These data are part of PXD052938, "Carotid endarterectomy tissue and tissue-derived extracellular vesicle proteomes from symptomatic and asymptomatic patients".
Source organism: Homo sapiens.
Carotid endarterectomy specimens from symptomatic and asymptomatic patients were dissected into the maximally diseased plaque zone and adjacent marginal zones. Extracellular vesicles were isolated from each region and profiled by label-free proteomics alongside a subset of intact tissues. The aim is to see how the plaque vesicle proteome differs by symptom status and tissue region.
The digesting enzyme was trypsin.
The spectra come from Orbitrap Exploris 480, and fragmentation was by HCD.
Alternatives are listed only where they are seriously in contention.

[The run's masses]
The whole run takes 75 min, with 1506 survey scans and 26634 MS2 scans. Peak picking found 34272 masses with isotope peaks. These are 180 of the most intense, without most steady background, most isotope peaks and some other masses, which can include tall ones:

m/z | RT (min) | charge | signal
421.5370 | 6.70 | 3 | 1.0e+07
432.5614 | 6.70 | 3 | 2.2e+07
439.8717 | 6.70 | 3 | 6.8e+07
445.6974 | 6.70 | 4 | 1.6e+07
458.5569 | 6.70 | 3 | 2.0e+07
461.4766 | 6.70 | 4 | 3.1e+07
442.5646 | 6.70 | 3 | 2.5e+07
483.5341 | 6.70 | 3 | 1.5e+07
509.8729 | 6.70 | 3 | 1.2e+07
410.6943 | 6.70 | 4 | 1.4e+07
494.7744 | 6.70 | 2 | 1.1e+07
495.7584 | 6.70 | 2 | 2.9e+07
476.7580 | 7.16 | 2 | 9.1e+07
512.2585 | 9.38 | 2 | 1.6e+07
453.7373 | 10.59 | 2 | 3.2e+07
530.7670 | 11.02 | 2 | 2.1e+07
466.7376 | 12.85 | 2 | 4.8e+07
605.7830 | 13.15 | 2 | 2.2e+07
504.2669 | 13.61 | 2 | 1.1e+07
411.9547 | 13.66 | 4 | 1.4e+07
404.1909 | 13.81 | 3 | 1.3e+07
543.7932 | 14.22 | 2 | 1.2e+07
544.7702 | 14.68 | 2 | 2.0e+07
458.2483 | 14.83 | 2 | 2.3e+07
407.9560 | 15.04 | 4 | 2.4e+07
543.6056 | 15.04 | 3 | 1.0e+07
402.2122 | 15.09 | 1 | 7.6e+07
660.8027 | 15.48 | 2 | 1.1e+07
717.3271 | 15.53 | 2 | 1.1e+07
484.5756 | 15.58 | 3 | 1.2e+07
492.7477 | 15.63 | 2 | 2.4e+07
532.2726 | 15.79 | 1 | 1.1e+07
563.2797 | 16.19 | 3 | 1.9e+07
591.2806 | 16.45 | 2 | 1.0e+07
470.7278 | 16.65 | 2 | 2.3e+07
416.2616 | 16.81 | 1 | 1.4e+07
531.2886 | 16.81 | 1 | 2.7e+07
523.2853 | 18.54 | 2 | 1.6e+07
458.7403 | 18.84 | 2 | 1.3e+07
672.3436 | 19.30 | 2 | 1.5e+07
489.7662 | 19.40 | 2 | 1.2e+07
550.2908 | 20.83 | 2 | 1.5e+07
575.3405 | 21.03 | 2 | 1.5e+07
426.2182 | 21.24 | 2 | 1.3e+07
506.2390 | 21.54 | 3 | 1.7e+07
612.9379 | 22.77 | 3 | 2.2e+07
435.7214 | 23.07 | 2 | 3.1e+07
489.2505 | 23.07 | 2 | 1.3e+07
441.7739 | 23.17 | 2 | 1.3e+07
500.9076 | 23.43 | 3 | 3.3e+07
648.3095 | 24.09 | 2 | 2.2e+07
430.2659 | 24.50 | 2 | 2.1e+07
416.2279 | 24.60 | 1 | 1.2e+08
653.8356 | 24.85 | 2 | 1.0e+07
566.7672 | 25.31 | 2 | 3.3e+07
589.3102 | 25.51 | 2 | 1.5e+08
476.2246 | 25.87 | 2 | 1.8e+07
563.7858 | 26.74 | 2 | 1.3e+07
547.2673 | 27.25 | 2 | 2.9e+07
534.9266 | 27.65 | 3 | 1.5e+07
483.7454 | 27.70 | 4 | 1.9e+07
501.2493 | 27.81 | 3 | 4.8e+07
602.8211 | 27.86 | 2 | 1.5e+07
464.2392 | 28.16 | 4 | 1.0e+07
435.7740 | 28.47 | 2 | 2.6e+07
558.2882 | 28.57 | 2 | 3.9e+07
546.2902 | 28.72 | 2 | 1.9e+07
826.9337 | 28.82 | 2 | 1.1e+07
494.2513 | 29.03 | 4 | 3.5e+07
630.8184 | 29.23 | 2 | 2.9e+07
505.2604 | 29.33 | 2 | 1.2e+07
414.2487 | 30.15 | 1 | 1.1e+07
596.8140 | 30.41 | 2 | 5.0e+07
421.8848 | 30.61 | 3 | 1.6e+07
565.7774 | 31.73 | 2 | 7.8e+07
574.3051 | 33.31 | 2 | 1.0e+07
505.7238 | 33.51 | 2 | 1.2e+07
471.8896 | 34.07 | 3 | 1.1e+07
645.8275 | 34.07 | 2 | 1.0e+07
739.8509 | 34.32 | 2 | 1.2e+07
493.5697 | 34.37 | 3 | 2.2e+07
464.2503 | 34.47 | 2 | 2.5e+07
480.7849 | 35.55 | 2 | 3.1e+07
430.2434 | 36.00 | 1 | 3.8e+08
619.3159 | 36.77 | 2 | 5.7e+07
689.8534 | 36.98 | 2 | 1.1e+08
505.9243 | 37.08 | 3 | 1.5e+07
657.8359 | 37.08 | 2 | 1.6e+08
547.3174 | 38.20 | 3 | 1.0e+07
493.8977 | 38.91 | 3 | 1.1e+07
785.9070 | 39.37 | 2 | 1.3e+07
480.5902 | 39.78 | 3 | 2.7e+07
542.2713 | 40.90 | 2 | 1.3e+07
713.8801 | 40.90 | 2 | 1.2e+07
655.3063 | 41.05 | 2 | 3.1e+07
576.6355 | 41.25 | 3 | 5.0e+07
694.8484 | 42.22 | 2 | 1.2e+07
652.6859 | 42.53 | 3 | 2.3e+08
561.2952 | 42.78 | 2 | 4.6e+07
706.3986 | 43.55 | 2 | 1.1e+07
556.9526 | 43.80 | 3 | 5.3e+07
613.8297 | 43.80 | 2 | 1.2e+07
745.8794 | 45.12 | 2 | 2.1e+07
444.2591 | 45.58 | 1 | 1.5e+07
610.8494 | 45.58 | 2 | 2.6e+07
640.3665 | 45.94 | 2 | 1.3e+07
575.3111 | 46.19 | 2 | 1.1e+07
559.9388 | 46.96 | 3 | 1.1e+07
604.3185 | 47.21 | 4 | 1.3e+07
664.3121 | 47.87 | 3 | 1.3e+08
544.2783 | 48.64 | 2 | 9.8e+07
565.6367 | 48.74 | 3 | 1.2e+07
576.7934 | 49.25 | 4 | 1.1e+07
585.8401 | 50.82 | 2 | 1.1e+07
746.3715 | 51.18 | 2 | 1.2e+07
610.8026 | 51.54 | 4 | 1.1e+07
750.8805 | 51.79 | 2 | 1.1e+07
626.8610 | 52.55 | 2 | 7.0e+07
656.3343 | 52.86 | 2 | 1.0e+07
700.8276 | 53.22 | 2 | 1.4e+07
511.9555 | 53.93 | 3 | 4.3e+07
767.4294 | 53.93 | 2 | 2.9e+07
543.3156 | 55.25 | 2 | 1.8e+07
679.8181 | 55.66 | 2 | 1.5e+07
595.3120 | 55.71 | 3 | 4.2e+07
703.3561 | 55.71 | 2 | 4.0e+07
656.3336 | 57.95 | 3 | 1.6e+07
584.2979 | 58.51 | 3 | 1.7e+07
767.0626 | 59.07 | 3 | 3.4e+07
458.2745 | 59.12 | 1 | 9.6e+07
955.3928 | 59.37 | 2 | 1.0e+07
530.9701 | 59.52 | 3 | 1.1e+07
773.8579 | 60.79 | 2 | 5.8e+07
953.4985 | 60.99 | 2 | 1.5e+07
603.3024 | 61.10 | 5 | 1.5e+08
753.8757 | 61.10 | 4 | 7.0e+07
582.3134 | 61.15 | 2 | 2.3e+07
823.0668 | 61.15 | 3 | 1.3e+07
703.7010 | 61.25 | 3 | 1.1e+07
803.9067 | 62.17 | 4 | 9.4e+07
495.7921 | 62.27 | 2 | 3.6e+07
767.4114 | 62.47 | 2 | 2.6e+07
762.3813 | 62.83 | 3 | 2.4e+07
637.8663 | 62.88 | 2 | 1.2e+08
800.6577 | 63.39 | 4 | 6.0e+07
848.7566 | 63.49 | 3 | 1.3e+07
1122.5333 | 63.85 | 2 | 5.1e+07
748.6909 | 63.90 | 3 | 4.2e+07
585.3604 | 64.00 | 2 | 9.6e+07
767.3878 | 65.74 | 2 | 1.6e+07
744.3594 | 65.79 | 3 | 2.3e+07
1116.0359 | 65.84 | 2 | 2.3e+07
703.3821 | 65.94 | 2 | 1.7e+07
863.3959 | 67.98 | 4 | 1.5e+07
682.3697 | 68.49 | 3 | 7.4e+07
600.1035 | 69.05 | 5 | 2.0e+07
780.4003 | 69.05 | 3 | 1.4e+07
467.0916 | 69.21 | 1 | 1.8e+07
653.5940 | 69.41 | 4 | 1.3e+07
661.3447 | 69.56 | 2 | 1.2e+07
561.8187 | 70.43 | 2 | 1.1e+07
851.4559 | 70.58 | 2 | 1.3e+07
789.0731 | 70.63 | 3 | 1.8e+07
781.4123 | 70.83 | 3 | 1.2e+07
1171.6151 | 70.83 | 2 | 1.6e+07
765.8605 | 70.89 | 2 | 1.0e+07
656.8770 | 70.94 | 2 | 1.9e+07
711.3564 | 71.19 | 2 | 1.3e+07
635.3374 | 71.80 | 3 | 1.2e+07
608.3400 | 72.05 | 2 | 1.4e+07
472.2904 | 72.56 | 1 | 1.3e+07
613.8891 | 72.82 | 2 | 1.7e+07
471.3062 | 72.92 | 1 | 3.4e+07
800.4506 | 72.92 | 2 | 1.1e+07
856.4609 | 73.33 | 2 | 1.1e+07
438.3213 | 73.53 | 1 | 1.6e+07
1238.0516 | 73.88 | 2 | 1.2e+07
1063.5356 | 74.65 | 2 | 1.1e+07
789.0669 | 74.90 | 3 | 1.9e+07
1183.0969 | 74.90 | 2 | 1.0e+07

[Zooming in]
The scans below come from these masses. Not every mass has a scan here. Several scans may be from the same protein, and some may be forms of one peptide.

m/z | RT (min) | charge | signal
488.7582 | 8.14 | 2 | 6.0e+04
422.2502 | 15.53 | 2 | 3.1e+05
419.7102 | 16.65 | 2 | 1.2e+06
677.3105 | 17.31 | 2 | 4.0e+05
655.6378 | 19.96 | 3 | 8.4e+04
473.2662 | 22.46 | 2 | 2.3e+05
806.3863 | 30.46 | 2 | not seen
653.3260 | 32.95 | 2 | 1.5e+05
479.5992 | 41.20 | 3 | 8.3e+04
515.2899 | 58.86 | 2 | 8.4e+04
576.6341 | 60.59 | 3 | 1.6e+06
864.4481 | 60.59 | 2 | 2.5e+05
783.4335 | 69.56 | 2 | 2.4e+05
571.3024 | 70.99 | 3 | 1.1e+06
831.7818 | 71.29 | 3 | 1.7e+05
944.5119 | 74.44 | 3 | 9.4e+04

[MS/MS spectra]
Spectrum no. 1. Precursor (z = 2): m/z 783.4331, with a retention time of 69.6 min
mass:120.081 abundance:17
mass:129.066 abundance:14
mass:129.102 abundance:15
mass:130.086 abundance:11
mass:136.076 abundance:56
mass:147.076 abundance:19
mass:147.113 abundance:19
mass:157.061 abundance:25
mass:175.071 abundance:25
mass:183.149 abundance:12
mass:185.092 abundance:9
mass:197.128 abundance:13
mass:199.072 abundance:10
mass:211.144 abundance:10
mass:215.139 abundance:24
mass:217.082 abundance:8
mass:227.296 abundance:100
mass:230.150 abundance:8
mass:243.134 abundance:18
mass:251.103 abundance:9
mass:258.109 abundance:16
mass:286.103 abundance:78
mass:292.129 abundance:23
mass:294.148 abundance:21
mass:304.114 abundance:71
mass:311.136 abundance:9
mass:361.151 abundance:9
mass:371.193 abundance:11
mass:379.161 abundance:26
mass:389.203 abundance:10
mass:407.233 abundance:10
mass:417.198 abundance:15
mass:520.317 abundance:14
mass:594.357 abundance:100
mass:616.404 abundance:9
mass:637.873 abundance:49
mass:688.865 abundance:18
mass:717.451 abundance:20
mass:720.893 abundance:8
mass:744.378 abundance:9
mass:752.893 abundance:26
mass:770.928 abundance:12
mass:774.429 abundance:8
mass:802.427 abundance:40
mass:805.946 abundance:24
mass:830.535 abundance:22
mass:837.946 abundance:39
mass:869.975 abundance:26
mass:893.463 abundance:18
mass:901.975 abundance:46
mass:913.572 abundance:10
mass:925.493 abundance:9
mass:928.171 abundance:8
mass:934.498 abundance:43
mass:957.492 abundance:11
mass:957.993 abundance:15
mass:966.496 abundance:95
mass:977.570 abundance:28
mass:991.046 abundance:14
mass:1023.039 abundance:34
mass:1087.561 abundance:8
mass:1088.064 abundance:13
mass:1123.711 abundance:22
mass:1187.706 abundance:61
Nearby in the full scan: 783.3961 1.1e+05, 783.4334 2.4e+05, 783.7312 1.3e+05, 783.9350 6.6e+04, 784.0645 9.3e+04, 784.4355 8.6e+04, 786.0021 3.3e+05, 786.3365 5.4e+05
Suggested sequence: AGYSPIM[+15.9949]LTALATLK
How sure: 99%
From: KN motif and ankyrin repeat domain-containing protein 2 (KANK2, Q63ZY3)
Ion assignments: b2 = 129.066, y1-H2O = 129.102, y1-NH3 = 130.086, immonium Y = 136.076, y1 = 147.113, b3 = 292.129, b4-H2O = 361.151, b4 = 379.161, y11++ = 594.357, y6 = 616.404, y12++ = 637.873, y7 = 717.451, parent-H2O++ = 774.429, y8 = 830.535, y9-CH4SO = 913.572, y9 = 977.570, y11-CH4SO = 1123.711, y11 = 1187.706
Probable second peptide in the scan: SSEIEQAVQSLDRNGVDLLM[+15.9949]K [z=3] - b2 = 175.071, y2 = 294.148, b3 = 304.114, y3 = 407.233, b4 = 417.198, y4 = 520.317

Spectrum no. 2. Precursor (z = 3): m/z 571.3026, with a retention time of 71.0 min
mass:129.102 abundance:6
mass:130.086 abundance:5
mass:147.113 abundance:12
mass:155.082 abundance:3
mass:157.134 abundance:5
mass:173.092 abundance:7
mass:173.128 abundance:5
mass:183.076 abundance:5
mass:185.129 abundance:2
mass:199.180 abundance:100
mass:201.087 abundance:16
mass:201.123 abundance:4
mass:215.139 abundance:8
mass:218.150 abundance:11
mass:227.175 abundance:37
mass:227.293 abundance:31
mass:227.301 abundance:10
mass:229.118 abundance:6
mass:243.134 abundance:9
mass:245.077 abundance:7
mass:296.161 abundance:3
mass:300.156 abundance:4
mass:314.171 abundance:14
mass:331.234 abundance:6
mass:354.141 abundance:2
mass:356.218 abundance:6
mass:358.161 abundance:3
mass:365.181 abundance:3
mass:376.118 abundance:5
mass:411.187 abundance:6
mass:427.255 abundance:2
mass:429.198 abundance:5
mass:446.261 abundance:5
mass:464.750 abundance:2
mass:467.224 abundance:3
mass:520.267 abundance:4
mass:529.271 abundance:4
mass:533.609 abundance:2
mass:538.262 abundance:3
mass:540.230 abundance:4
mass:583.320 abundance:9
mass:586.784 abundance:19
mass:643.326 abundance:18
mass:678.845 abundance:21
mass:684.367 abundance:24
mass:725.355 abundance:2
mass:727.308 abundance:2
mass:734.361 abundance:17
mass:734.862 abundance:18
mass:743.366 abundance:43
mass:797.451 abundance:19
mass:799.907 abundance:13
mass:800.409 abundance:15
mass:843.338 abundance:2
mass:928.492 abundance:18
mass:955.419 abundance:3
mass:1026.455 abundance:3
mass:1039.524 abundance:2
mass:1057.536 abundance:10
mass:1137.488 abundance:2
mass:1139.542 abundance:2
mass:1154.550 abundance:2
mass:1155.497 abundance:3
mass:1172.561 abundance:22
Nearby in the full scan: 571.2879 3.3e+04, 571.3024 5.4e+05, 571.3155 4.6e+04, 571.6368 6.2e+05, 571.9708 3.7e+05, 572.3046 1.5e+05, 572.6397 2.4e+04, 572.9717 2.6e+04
Suggested sequence: LLEALDEMLTHDIAK
How sure: 99%
From: EH domain-containing protein 2 (EHD2, Q9NZN4)
Ion assignments: y1-H2O = 129.102, y1-NH3 = 130.086, y1 = 147.113, internal AL-CO = 157.134, internal EA-CO = 173.092, internal EA-H2O = 183.076, internal AL = 185.129, a2 = 199.180, internal EA = 201.087, y2-NH3 = 201.123, internal LT = 215.139, y2 = 218.150, b2 = 227.175, internal LD = 229.118, internal LE = 243.134, internal DE = 245.077, internal LEA-H2O = 296.161, internal ALD = 300.156, internal LEA = 314.171, y3 = 331.234, internal THD = 354.141, b3 = 356.218, internal LDE = 358.161, internal DEM = 376.118, b4 = 427.255, internal EALD = 429.198, y4 = 446.261, y8++ = 464.750, internal LTHD = 467.224, y9-H2O++ = 520.267, y9++ = 529.271, y14+++ = 533.609, y5 = 583.320, y10++ = 586.784, y11++ = 643.326, y12++ = 678.845, y6 = 684.367, y13-H2O++ = 734.361, y13-H2O++ isotope = 734.862, y13++ = 743.366, y7 = 797.451, y14++ = 799.907, y14++ isotope = 800.409, y8 = 928.492, y9-H2O = 1039.524, y9 = 1057.536, y10-H2O = 1154.550, y10 = 1172.561

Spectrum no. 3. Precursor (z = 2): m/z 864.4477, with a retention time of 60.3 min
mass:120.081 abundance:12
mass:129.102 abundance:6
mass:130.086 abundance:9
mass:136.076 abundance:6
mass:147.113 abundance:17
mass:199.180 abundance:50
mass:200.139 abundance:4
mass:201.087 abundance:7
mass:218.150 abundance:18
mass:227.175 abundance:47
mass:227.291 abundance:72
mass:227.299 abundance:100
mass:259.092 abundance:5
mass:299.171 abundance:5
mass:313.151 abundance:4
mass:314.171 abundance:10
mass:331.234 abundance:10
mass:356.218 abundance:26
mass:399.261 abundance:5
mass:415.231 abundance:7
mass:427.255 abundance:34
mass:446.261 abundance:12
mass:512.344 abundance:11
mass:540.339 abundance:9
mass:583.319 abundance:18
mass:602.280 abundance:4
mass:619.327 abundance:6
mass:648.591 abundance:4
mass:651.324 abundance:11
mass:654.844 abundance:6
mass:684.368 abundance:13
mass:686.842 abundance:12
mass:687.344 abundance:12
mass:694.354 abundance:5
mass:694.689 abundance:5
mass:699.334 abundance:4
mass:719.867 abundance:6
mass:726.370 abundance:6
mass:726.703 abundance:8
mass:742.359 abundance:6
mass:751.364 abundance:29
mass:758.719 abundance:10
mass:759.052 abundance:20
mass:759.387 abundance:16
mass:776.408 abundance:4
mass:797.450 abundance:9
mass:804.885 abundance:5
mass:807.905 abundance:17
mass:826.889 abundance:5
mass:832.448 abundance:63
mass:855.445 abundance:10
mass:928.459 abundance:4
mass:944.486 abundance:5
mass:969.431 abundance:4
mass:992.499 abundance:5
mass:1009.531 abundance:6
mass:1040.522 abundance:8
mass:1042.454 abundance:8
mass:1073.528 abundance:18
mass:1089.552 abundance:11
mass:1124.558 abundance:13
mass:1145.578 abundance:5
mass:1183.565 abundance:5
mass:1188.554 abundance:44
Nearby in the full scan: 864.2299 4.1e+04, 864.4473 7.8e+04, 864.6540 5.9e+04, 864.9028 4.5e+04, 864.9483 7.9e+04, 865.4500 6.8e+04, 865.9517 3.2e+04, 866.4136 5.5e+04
Against scan 2, this peptide measures about 15.99 Da heavier. Recurring here: scan 2's b4, y1, y2, y3, y4, y5, y6 and y7. Moved by the same mass, divided by the ion's charge: scan 2's y8 to 944.486, y9 to 1073.528, y10 to 1188.554, y11++ to 651.324, y12++ to 686.842.
Suggested sequence: LLEALDEM[+15.9949]LTHDIAK
How sure: 99%
From: EH domain-containing protein 2 (EHD2, Q9NZN4)
Ion assignments: y1-H2O = 129.102, y1-NH3 = 130.086, y1 = 147.113, a2 = 199.180, y2-H2O = 200.139, internal EA = 201.087, y2 = 218.150, b2 = 227.175, internal LEA = 314.171, y3 = 331.234, b3 = 356.218, a4 = 399.261, b4 = 427.255, y4 = 446.261, a5 = 512.344, b5 = 540.339, y5 = 583.319, y11-CH4SO++ = 619.327, y11++ = 651.324, y12-CH4SO++ = 654.844, y6 = 684.368, y12++ = 686.842, y12++ isotope = 687.344, b12++ = 699.334, y13-H2O++ = 742.359, y13++ = 751.364, y7 = 797.450, y14++ = 807.905, parent-CH4SO++ = 832.448, parent-H2O++ = 855.445, y8 = 944.486, y9-CH4SO = 1009.531, y9 = 1073.528, y10-CH4SO = 1124.558, b10 = 1145.578, y10 = 1188.554

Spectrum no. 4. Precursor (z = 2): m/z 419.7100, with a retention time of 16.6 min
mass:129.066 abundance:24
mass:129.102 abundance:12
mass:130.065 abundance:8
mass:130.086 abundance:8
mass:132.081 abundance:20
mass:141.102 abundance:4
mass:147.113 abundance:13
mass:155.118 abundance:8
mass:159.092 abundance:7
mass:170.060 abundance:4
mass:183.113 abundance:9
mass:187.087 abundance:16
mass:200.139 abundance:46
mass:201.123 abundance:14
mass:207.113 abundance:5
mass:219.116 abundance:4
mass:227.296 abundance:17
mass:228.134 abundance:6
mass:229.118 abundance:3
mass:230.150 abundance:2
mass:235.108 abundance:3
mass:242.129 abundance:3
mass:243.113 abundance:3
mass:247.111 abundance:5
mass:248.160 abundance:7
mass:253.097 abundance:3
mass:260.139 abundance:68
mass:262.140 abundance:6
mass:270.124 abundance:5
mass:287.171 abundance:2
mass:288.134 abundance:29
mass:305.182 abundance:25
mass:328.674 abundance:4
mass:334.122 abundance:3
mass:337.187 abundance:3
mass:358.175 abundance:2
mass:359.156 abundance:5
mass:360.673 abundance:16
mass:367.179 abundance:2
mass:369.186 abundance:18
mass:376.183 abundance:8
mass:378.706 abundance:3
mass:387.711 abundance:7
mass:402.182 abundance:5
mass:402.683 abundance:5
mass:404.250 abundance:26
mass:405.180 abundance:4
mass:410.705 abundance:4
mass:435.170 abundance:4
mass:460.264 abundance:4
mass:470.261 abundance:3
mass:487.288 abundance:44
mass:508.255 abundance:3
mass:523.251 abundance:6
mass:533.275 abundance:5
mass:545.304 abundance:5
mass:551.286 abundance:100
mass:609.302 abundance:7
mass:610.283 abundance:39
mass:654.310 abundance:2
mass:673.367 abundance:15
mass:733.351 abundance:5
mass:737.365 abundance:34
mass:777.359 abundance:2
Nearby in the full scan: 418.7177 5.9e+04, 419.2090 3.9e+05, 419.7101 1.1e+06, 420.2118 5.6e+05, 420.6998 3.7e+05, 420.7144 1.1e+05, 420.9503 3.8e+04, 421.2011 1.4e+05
Suggested sequence: TWM[+15.9949]VGTK
How sure: 99%
From: EH domain-containing protein 2 (EHD2, Q9NZN4)
Ion assignments: y1-H2O = 129.102, y1-NH3 = 130.086, y1 = 147.113, immonium W = 159.092, internal M[+15.9949]V-CO = 219.116, y2-H2O = 230.150, internal M[+15.9949]V = 247.111, y2 = 248.160, a2 = 260.139, b2-H2O = 270.124, y3-H2O = 287.171, b2 = 288.134, y3 = 305.182, internal WM[+15.9949] = 334.122, y6-CH4SO++ = 337.187, y6-NH3++ = 360.673, y6++ = 369.186, parent-CH4SO++ = 387.711, y4 = 404.250, internal M[+15.9949]VGT = 405.180, parent-H2O++ = 410.705, b3 = 435.170, y5-CH4SO = 487.288, y5-H2O = 533.275, y5 = 551.286, y6-CH4SO = 673.367, y6 = 737.365

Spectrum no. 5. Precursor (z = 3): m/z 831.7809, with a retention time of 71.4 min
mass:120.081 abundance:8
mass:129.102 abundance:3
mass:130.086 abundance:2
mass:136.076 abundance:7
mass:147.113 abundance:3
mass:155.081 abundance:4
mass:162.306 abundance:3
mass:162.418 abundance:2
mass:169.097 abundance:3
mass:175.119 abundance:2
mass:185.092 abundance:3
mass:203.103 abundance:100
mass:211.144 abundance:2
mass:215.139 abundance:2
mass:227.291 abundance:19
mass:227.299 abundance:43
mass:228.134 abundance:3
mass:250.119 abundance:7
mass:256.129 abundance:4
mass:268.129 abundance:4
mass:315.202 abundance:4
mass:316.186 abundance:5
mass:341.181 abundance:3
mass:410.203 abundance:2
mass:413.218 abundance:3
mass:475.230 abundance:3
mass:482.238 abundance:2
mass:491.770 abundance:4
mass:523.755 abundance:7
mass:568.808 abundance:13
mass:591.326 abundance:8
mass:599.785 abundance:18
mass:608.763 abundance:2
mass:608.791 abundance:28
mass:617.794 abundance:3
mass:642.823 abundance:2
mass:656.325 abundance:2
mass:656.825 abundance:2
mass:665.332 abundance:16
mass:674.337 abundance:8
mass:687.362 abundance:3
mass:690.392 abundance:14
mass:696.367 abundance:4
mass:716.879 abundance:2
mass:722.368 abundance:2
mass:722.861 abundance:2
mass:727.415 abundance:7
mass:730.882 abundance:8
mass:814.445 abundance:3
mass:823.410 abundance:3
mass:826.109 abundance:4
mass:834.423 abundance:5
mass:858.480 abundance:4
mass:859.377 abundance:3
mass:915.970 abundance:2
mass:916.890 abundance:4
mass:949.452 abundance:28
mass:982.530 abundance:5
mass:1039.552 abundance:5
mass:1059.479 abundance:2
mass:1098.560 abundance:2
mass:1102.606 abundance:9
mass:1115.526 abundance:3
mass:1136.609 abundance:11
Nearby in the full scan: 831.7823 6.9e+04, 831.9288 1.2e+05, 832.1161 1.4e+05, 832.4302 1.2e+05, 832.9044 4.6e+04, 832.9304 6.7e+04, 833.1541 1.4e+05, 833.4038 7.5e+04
Suggested sequence: [+42.0106]-AQVLHVPAPFPGTPGPASPPAFPAK
How sure: 99%
From: KN motif and ankyrin repeat domain-containing protein 2 (KANK2, Q63ZY3)
Ion assignments: immonium F = 120.081, y1-H2O = 129.102, y1-NH3 = 130.086, y1 = 147.113, internal PGT = 256.129, y3 = 315.202, b3 = 341.181, internal PGTPG = 410.203, internal PAPF = 413.218, y10++ = 491.770, y12++ = 568.808, b5 = 591.326, y15-H2O++ = 687.362, b6 = 690.392, y15++ = 696.367, y7 = 727.415, y8 = 814.445, parent-NH3+++ = 826.109, b8 = 858.480, y10 = 982.530, y11 = 1039.552, b10 = 1102.606, y12 = 1136.609

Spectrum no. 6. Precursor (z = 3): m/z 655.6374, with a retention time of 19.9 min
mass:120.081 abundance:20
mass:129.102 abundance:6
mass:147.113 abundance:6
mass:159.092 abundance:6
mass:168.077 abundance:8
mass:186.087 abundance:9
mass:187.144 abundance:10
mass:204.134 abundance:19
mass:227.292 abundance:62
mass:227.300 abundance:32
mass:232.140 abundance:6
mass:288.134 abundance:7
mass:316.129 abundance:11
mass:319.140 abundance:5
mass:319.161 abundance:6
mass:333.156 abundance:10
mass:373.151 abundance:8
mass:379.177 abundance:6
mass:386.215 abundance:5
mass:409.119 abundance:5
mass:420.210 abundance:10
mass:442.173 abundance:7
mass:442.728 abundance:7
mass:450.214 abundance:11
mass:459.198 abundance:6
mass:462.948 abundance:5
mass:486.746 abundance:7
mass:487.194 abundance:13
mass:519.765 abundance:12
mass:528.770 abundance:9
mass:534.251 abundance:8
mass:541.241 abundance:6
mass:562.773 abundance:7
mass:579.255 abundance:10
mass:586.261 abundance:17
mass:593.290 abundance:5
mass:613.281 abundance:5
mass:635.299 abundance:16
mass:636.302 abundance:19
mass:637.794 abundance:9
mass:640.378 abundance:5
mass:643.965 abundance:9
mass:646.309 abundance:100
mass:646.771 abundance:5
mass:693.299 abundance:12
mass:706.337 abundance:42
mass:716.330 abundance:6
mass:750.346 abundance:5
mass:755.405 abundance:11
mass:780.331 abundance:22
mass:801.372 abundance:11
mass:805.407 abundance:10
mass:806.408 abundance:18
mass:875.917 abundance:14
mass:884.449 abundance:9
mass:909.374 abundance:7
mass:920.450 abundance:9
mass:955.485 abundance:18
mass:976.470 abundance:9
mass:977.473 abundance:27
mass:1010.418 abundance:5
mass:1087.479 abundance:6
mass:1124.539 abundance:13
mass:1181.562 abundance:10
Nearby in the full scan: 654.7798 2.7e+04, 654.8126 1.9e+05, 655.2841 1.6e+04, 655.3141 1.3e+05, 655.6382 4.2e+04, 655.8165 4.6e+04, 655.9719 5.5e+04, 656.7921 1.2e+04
Suggested sequence: LQRELDEATESNEAM[+15.9949]GR
How sure: 99%
From: Myosin-11 (MYH11, P35749)
Ion assignments: y2 = 232.140, y3 = 379.177, y4-CH4SO = 386.215, b7++ = 442.728, y4 = 450.214, b9-H2O++ = 519.765, b9++ = 528.770, y5 = 579.255, b10++ = 593.290, b5 = 640.378, y6 = 693.299, y7-CH4SO = 716.330, b6 = 755.405, y7 = 780.331, b7 = 884.449, y8 = 909.374, b8 = 955.485, y9 = 1010.418
Probable second peptide in the scan: QGFGNVATNTDGK [z=2] - y1 = 147.113, b2 = 186.087, y2 = 204.134, y3 = 319.161, b3 = 333.156, y4 = 420.210, y5 = 534.251, y6 = 635.299, y7 = 706.337, y8 = 805.407, y10 = 976.470

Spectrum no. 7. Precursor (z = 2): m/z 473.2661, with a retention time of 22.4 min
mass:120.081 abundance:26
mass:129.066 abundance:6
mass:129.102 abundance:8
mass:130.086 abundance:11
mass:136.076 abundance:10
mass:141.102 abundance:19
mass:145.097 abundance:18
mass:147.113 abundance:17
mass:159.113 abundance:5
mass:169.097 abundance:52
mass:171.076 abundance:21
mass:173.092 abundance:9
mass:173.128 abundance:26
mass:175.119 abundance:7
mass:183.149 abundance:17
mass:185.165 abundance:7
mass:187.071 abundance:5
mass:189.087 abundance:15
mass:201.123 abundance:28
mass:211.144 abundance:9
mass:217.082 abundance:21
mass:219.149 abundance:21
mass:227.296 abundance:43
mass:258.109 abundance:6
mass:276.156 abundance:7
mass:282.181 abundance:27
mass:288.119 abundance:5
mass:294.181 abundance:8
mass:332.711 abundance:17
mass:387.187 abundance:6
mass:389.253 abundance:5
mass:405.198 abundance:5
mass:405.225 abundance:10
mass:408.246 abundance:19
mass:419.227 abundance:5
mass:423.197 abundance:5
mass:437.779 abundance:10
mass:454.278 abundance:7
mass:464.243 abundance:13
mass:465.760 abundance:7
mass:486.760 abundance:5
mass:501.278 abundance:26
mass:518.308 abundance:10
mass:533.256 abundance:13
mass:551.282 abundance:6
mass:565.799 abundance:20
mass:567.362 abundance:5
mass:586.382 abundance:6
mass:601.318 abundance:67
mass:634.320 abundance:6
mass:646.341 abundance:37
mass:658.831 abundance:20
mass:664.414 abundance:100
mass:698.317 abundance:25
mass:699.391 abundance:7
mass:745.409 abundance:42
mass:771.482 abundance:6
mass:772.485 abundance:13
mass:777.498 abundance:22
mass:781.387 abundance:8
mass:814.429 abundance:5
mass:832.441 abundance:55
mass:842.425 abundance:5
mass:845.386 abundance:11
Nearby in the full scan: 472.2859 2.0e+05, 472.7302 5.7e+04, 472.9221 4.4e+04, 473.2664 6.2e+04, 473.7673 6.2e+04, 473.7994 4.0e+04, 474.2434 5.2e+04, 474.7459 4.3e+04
Suggested sequence: LSVLQEEK
How sure: 99%
From: KN motif and ankyrin repeat domain-containing protein 2 (KANK2, Q63ZY3) (or a close relative)
Ion assignments: y1-H2O = 129.102, y1-NH3 = 130.086, y1 = 147.113, a2 = 173.128, b2 = 201.123, y2 = 276.156, b3-H2O = 282.181, y3-H2O = 387.187, y3 = 405.198, y4 = 533.256, y5 = 646.341, y6 = 745.409, y7-H2O = 814.429, y7 = 832.441

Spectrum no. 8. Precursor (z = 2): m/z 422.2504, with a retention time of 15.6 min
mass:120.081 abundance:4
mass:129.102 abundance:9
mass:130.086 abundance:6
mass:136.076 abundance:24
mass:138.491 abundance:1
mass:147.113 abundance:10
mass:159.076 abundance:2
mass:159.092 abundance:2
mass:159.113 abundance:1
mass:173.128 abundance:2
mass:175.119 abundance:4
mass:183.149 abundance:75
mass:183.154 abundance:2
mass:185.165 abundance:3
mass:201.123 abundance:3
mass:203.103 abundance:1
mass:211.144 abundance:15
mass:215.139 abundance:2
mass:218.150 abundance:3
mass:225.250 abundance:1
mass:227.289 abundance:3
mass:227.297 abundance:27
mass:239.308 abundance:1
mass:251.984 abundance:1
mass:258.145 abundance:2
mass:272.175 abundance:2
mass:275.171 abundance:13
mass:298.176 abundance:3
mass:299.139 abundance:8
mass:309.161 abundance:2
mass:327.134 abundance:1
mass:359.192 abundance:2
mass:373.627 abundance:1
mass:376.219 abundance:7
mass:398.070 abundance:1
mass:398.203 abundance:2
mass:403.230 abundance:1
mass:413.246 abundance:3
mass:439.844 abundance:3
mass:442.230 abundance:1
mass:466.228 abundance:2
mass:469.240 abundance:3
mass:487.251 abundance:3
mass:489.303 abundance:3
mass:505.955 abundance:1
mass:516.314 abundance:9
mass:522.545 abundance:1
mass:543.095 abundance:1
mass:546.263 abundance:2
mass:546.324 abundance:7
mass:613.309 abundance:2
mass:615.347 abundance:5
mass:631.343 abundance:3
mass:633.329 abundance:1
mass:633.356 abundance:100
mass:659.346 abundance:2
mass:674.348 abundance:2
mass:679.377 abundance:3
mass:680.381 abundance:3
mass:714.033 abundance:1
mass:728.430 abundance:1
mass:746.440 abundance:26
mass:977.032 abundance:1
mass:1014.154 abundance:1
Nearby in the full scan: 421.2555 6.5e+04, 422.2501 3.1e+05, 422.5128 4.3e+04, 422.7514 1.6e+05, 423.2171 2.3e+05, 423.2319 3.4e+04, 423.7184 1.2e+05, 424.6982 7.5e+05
Suggested sequence: PISGLTGAK
How sure: 99%
From: Four and a half LIM domains protein 5 (FHL5, Q5TD97)
Ion assignments: y1-H2O = 129.102, y1-NH3 = 130.086, y1 = 147.113, internal TG = 159.076, a2 = 183.149, y2-NH3 = 201.123, b2 = 211.144, internal LT = 215.139, y2 = 218.150, y3-NH3 = 258.145, y3 = 275.171, b3 = 298.176, y4-NH3 = 359.192, y4 = 376.219, parent-H2O++ = 413.246, y5 = 489.303, y6 = 546.324, y7-H2O = 615.347, y7 = 633.356, b8-H2O = 679.377, y8-H2O = 728.430, y8 = 746.440

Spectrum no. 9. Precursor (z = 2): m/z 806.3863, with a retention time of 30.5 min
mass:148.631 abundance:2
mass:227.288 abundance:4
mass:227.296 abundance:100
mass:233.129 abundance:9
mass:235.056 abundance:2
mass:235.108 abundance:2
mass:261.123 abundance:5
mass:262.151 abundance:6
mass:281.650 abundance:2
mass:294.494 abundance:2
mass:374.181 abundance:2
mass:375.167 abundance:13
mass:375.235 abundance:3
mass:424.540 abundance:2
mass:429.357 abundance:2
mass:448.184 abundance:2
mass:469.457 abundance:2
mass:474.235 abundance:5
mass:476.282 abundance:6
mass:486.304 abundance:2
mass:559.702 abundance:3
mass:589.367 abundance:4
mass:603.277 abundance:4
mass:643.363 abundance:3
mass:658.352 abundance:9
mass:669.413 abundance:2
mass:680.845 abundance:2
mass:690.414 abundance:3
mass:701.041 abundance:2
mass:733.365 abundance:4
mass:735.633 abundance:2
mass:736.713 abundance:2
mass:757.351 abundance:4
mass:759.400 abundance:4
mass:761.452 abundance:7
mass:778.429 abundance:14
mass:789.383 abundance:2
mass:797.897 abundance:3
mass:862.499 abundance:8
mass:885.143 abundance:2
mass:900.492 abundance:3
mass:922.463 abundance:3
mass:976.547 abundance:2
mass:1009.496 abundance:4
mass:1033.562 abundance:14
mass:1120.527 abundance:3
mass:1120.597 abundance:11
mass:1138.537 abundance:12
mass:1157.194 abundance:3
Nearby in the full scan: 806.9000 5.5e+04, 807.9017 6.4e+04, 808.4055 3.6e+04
Suggested sequence: PYNVESYTPQTQGK
How sure: 99%
From: Complement component C8 beta chain (C8B, P07358)
Ion assignments: a2 = 233.129, b2 = 261.123, b3 = 375.167, b4 = 474.235, b5 = 603.277, y6 = 658.352, y7 = 759.400, y8 = 922.463, y9 = 1009.496, y10-H2O = 1120.527, y10 = 1138.537

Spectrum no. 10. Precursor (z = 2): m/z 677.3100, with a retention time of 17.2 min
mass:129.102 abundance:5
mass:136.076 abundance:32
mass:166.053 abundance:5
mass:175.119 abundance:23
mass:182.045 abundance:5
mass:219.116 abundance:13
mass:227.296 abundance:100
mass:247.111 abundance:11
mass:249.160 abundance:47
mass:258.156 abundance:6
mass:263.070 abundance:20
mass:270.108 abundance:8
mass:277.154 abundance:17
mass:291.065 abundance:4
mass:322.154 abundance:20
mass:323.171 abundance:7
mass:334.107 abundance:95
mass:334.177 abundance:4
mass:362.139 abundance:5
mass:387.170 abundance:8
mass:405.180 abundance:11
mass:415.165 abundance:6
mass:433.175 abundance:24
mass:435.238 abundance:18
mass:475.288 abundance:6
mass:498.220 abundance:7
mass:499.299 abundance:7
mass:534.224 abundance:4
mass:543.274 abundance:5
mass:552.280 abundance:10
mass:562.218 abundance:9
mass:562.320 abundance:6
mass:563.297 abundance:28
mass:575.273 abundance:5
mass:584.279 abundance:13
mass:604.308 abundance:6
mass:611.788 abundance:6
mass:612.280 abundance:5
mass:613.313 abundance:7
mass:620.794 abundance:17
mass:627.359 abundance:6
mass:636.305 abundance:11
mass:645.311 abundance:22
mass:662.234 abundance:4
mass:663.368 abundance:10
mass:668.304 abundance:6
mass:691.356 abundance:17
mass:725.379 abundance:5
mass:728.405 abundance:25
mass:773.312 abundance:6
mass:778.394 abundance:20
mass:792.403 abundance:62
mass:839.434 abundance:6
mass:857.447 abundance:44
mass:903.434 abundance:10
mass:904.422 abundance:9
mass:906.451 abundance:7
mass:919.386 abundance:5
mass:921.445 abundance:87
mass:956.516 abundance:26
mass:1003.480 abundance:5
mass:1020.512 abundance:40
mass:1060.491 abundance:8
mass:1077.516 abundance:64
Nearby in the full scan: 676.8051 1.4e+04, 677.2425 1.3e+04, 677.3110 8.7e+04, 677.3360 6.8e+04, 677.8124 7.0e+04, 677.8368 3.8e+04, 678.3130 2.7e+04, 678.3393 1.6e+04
Suggested sequence: ADM[+15.9949]VETQQLM[+15.9949]R
How sure: 99%
From: EH domain-containing protein 2 (EHD2, Q9NZN4)
Ion assignments: y1 = 175.119, internal M[+15.9949]V-CO = 219.116, internal M[+15.9949]V = 247.111, y2-CH4SO = 258.156, internal DM[+15.9949] = 263.070, b3-CH4SO = 270.108, y2 = 322.154, b3 = 334.107, internal DM[+15.9949]V = 362.139, a4 = 405.180, b4-H2O = 415.165, b4 = 433.175, y3 = 435.238, b5-CH4SO = 498.220, y4-CH4SO = 499.299, a5 = 534.224, y9-CH4SO++ = 552.280, b5 = 562.218, y4 = 563.297, y9-H2O++ = 575.273, y9++ = 584.279, y5-CH4SO = 627.359, parent-CH4SO++ = 645.311, parent-H2O++ = 668.304, y5 = 691.356, y6-CH4SO = 728.405, b7-H2O = 773.312, y6 = 792.403, y7-CH4SO = 857.447, y7-H2O = 903.434, y7-NH3 = 904.422, b8 = 919.386, y7 = 921.445, y8-CH4SO = 956.516, y8-NH3 = 1003.480, y8 = 1020.512
Probable second peptide in the scan: IYGNQDTSSQLK [z=2] - b2 = 277.154, b3 = 334.177, y4 = 475.288, y5 = 562.320, y6 = 663.368, y7 = 778.394, y8 = 906.451, y10 = 1077.516

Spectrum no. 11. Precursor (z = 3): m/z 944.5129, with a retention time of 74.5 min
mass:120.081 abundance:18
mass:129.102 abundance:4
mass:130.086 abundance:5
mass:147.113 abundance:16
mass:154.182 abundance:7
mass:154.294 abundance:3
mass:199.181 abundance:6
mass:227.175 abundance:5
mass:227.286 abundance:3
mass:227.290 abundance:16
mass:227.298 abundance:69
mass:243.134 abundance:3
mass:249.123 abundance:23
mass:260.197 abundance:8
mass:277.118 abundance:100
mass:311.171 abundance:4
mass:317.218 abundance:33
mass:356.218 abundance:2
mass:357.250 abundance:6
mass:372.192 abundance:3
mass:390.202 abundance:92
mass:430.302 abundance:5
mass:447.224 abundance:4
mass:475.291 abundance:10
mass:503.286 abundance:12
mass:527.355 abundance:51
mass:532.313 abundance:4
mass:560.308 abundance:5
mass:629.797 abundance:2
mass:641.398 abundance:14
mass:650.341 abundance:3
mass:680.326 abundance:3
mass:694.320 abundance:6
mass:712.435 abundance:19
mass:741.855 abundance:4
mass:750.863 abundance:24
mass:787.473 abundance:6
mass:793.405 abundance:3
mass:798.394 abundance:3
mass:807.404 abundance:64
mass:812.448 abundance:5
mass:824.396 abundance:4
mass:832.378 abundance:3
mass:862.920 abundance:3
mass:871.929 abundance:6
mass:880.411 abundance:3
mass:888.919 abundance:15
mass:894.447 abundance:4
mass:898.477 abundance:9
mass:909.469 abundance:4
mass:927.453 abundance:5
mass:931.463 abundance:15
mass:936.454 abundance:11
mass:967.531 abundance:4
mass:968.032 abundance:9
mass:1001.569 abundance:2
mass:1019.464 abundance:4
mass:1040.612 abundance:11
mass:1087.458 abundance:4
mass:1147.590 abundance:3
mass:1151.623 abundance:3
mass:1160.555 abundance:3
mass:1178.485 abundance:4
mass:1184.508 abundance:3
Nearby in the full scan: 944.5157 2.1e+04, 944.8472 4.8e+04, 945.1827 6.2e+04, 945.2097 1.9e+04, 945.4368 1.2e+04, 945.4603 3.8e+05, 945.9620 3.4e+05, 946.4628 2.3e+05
Suggested sequence: APGVGGAFAGIPGVGPFGGPQPGVPLGYPIK
How sure: 90%
From: Elastin (ELN, P15502)
Ion assignments: immonium F = 120.081, y1-H2O = 129.102, y1-NH3 = 130.086, y1 = 147.113, y2 = 260.197, y3 = 357.250, y4-NH3 = 503.286, y5-NH3 = 560.308, y7 = 787.473, y16++ = 812.448, b11 = 898.477, y20++ = 967.531, y20++ isotope = 968.032, y10 = 1040.612, b14 = 1151.623

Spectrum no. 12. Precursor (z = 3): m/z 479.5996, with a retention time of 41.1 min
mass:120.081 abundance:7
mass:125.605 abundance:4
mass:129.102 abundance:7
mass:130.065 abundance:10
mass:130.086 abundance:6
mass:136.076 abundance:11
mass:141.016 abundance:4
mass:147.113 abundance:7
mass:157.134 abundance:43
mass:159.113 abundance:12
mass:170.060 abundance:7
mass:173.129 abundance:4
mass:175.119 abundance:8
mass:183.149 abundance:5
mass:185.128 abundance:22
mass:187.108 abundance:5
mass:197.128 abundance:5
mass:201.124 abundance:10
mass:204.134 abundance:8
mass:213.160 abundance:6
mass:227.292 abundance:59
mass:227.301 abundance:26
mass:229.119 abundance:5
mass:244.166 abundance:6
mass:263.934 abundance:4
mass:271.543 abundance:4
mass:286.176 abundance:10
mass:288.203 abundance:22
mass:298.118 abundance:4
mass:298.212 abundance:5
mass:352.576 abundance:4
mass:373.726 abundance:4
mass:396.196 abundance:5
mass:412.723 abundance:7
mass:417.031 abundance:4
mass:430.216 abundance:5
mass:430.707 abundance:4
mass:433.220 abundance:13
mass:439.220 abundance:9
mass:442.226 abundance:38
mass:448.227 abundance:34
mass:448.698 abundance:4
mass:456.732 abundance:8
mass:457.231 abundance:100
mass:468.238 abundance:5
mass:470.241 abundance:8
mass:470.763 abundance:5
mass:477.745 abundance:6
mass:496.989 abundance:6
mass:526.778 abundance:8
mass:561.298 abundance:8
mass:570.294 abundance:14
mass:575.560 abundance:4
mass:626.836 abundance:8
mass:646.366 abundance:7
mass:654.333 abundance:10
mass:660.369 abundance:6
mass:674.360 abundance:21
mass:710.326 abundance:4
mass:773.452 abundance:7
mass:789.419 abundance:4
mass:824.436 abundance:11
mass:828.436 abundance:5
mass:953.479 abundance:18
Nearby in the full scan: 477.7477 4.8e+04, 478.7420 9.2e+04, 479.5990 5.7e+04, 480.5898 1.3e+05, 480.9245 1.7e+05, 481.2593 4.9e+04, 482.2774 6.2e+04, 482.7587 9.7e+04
Suggested sequence: AIISVEGINHDIR
How sure: 99%
From: Inactive carboxypeptidase-like protein X2 (CPXM2, Q8N436)
Ion assignments: a2 = 157.134, y1 = 175.119, b2 = 185.128, y2 = 288.203, b3 = 298.212, y7++ = 412.723, y8-H2O++ = 468.238, y9++ = 526.778, y10++ = 570.294, y11++ = 626.836, y5 = 654.333, y7 = 824.436, y8 = 953.479

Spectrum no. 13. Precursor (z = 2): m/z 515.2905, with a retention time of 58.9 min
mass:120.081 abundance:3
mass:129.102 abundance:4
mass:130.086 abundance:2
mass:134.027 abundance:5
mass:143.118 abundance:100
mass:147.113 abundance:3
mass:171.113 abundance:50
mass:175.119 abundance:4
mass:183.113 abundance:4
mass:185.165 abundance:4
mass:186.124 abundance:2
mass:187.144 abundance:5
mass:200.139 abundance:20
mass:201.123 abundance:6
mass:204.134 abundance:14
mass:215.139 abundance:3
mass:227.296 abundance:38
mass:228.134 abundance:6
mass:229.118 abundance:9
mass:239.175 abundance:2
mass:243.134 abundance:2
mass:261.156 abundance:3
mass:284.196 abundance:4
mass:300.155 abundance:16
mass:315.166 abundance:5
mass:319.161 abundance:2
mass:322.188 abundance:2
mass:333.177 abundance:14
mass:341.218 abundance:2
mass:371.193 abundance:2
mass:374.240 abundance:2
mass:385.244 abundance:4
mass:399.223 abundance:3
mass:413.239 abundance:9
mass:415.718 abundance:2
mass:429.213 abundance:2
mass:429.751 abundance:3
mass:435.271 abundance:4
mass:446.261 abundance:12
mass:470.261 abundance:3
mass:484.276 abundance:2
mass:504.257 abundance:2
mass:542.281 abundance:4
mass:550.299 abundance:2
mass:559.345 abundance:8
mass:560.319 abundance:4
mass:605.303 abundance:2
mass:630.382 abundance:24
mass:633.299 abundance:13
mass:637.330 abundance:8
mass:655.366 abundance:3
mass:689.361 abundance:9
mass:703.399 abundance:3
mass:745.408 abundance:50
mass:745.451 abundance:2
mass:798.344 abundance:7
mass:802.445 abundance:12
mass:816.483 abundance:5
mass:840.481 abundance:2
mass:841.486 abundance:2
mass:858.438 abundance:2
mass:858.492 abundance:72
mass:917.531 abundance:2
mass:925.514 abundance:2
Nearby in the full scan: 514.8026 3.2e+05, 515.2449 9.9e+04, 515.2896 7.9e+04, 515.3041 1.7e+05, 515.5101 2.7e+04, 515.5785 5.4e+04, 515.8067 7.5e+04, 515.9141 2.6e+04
Suggested sequence: NLIEWLNK
How sure: 90%
From: Carboxymethylenebutenolidase homolog (CMBL, Q96DG6)
Ion assignments: y1-H2O = 129.102, y1-NH3 = 130.086, y1 = 147.113, a2 = 200.139, b2 = 228.134, y2 = 261.156, b3 = 341.218, y3 = 374.240, b4 = 470.261, y4 = 560.319, y5 = 689.361, y6 = 802.445
Probable second peptide in the scan: AVLDALLEGK [z=2] - b2 = 171.113, y2 = 204.134, b3 = 284.196, y3 = 333.177, b4 = 399.223, y4 = 446.261, y5 = 559.345, y6 = 630.382, y7 = 745.408, y8 = 858.492

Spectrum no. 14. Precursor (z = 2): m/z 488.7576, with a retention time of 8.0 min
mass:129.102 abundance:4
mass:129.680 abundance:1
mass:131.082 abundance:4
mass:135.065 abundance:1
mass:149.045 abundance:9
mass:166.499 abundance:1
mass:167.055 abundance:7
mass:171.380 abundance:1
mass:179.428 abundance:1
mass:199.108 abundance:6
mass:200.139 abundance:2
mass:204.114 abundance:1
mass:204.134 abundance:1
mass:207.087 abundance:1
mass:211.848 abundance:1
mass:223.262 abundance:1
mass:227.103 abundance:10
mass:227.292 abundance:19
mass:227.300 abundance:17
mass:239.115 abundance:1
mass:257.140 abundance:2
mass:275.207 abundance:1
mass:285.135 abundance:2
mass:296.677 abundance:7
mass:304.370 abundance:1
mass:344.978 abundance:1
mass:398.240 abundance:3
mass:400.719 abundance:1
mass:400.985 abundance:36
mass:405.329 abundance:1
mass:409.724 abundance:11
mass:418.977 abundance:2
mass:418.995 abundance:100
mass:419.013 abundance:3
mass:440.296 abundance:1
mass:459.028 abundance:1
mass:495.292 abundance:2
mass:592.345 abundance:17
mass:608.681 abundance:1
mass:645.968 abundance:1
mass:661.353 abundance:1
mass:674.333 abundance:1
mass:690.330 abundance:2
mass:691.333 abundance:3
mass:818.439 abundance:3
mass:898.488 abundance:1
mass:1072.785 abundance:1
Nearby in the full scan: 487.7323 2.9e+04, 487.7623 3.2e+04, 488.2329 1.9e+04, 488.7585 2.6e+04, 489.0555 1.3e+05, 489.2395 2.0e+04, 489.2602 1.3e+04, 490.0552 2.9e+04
Suggested sequence: SAPEPPPPGK
How sure: 99%
From: Inactive carboxypeptidase-like protein X2 (CPXM2, Q8N436)
Ion assignments: y1-H2O = 129.102, a2 = 131.082, y2 = 204.134, y6++ = 296.677, y4 = 398.240, y8-H2O++ = 400.719, y8++ = 409.724, y5 = 495.292, y6 = 592.345, y8 = 818.439

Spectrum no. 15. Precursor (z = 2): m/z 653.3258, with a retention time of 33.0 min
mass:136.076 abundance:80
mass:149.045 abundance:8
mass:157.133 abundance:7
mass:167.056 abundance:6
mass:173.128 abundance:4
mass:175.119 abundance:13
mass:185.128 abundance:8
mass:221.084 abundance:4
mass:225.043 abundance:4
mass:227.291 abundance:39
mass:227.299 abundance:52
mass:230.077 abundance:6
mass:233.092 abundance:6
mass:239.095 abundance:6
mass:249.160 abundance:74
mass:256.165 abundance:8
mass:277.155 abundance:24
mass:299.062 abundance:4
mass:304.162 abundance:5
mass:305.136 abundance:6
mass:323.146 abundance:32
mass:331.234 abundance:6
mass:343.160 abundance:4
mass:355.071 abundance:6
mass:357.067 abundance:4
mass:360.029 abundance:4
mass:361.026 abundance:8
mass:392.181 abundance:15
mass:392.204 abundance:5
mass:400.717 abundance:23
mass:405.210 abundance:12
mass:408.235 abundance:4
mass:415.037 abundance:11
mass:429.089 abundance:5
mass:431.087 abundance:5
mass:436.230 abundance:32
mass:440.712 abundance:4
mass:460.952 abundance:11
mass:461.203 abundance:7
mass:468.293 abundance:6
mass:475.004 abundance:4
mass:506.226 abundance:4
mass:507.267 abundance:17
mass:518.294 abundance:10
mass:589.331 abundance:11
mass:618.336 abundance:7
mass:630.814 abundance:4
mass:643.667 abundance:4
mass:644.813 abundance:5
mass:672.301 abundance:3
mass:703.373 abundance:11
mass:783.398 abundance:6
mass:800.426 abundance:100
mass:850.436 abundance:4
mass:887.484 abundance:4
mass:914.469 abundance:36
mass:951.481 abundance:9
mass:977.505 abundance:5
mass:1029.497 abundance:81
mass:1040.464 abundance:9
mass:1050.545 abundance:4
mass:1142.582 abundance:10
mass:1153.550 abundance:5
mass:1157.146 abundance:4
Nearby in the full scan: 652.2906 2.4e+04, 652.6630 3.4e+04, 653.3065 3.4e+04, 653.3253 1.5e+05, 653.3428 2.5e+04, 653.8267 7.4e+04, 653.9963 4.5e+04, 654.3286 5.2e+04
Suggested sequence: YLDNPNALTER
How sure: 99%
From: KN motif and ankyrin repeat domain-containing protein 2 (KANK2, Q63ZY3)
Ion assignments: immonium Y = 136.076, internal AL-CO = 157.133, y1 = 175.119, internal AL = 185.128, internal DN = 230.077, a2 = 249.160, b2 = 277.155, y2 = 304.162, internal LDN = 343.160, b3 = 392.181, y7-NH3++ = 392.204, y7++ = 400.717, y3 = 405.210, b4 = 506.226, y4 = 518.294, y5 = 589.331, parent-NH3++ = 644.813, y6 = 703.373, y7-NH3 = 783.398, y7 = 800.426, y8 = 914.469, y9 = 1029.497, y10 = 1142.582

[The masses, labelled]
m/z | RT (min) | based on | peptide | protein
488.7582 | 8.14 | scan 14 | SAPEPPPPGK | CPXM2
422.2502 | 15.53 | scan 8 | PISGLTGAK | FHL5
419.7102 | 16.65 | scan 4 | TWM[+15.9949]VGTK | EHD2
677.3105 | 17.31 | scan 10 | ADM[+15.9949]VETQQLM[+15.9949]R | EHD2
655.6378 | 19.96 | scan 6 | LQRELDEATESNEAM[+15.9949]GR | MYH11
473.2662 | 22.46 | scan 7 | LSVLQEEK | KANK2 (or a close relative)
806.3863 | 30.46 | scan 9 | PYNVESYTPQTQGK | C8B
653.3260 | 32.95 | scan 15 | YLDNPNALTER | KANK2
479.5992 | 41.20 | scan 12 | AIISVEGINHDIR | CPXM2
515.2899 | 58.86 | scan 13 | NLIEWLNK | CMBL
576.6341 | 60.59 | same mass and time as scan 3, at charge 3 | LLEALDEM[+15.9949]LTHDIAK | EHD2
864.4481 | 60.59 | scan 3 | LLEALDEM[+15.9949]LTHDIAK | EHD2
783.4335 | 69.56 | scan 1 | AGYSPIM[+15.9949]LTALATLK | KANK2
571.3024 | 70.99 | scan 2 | LLEALDEMLTHDIAK | EHD2
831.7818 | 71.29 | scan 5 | [+42.0106]-AQVLHVPAPFPGTPGPASPPAFPAK | KANK2
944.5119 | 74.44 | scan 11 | APGVGGAFAGIPGVGPFGGPQPGVPLGYPIK | ELN

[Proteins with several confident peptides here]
- Scans 1, 5, 7 and 15: 4 peptides of KN motif and ankyrin repeat domain-containing protein 2 (KANK2, Q63ZY3). These scans cover residues 2-26, 216-223, 604-614 and 700-714 of its 851 residues. 1 of the peptides could also come from a close relative.
- Scans 2, 3, 4 and 10: 3 peptides of EH domain-containing protein 2 (EHD2, Q9NZN4). These scans cover residues 221-231, 378-392 and 474-480 of its 543 residues.
- Scans 12 and 14: 2 peptides of Inactive carboxypeptidase-like protein X2 (CPXM2, Q8N436). These scans cover residues 94-103 and 659-671 of its 756 residues.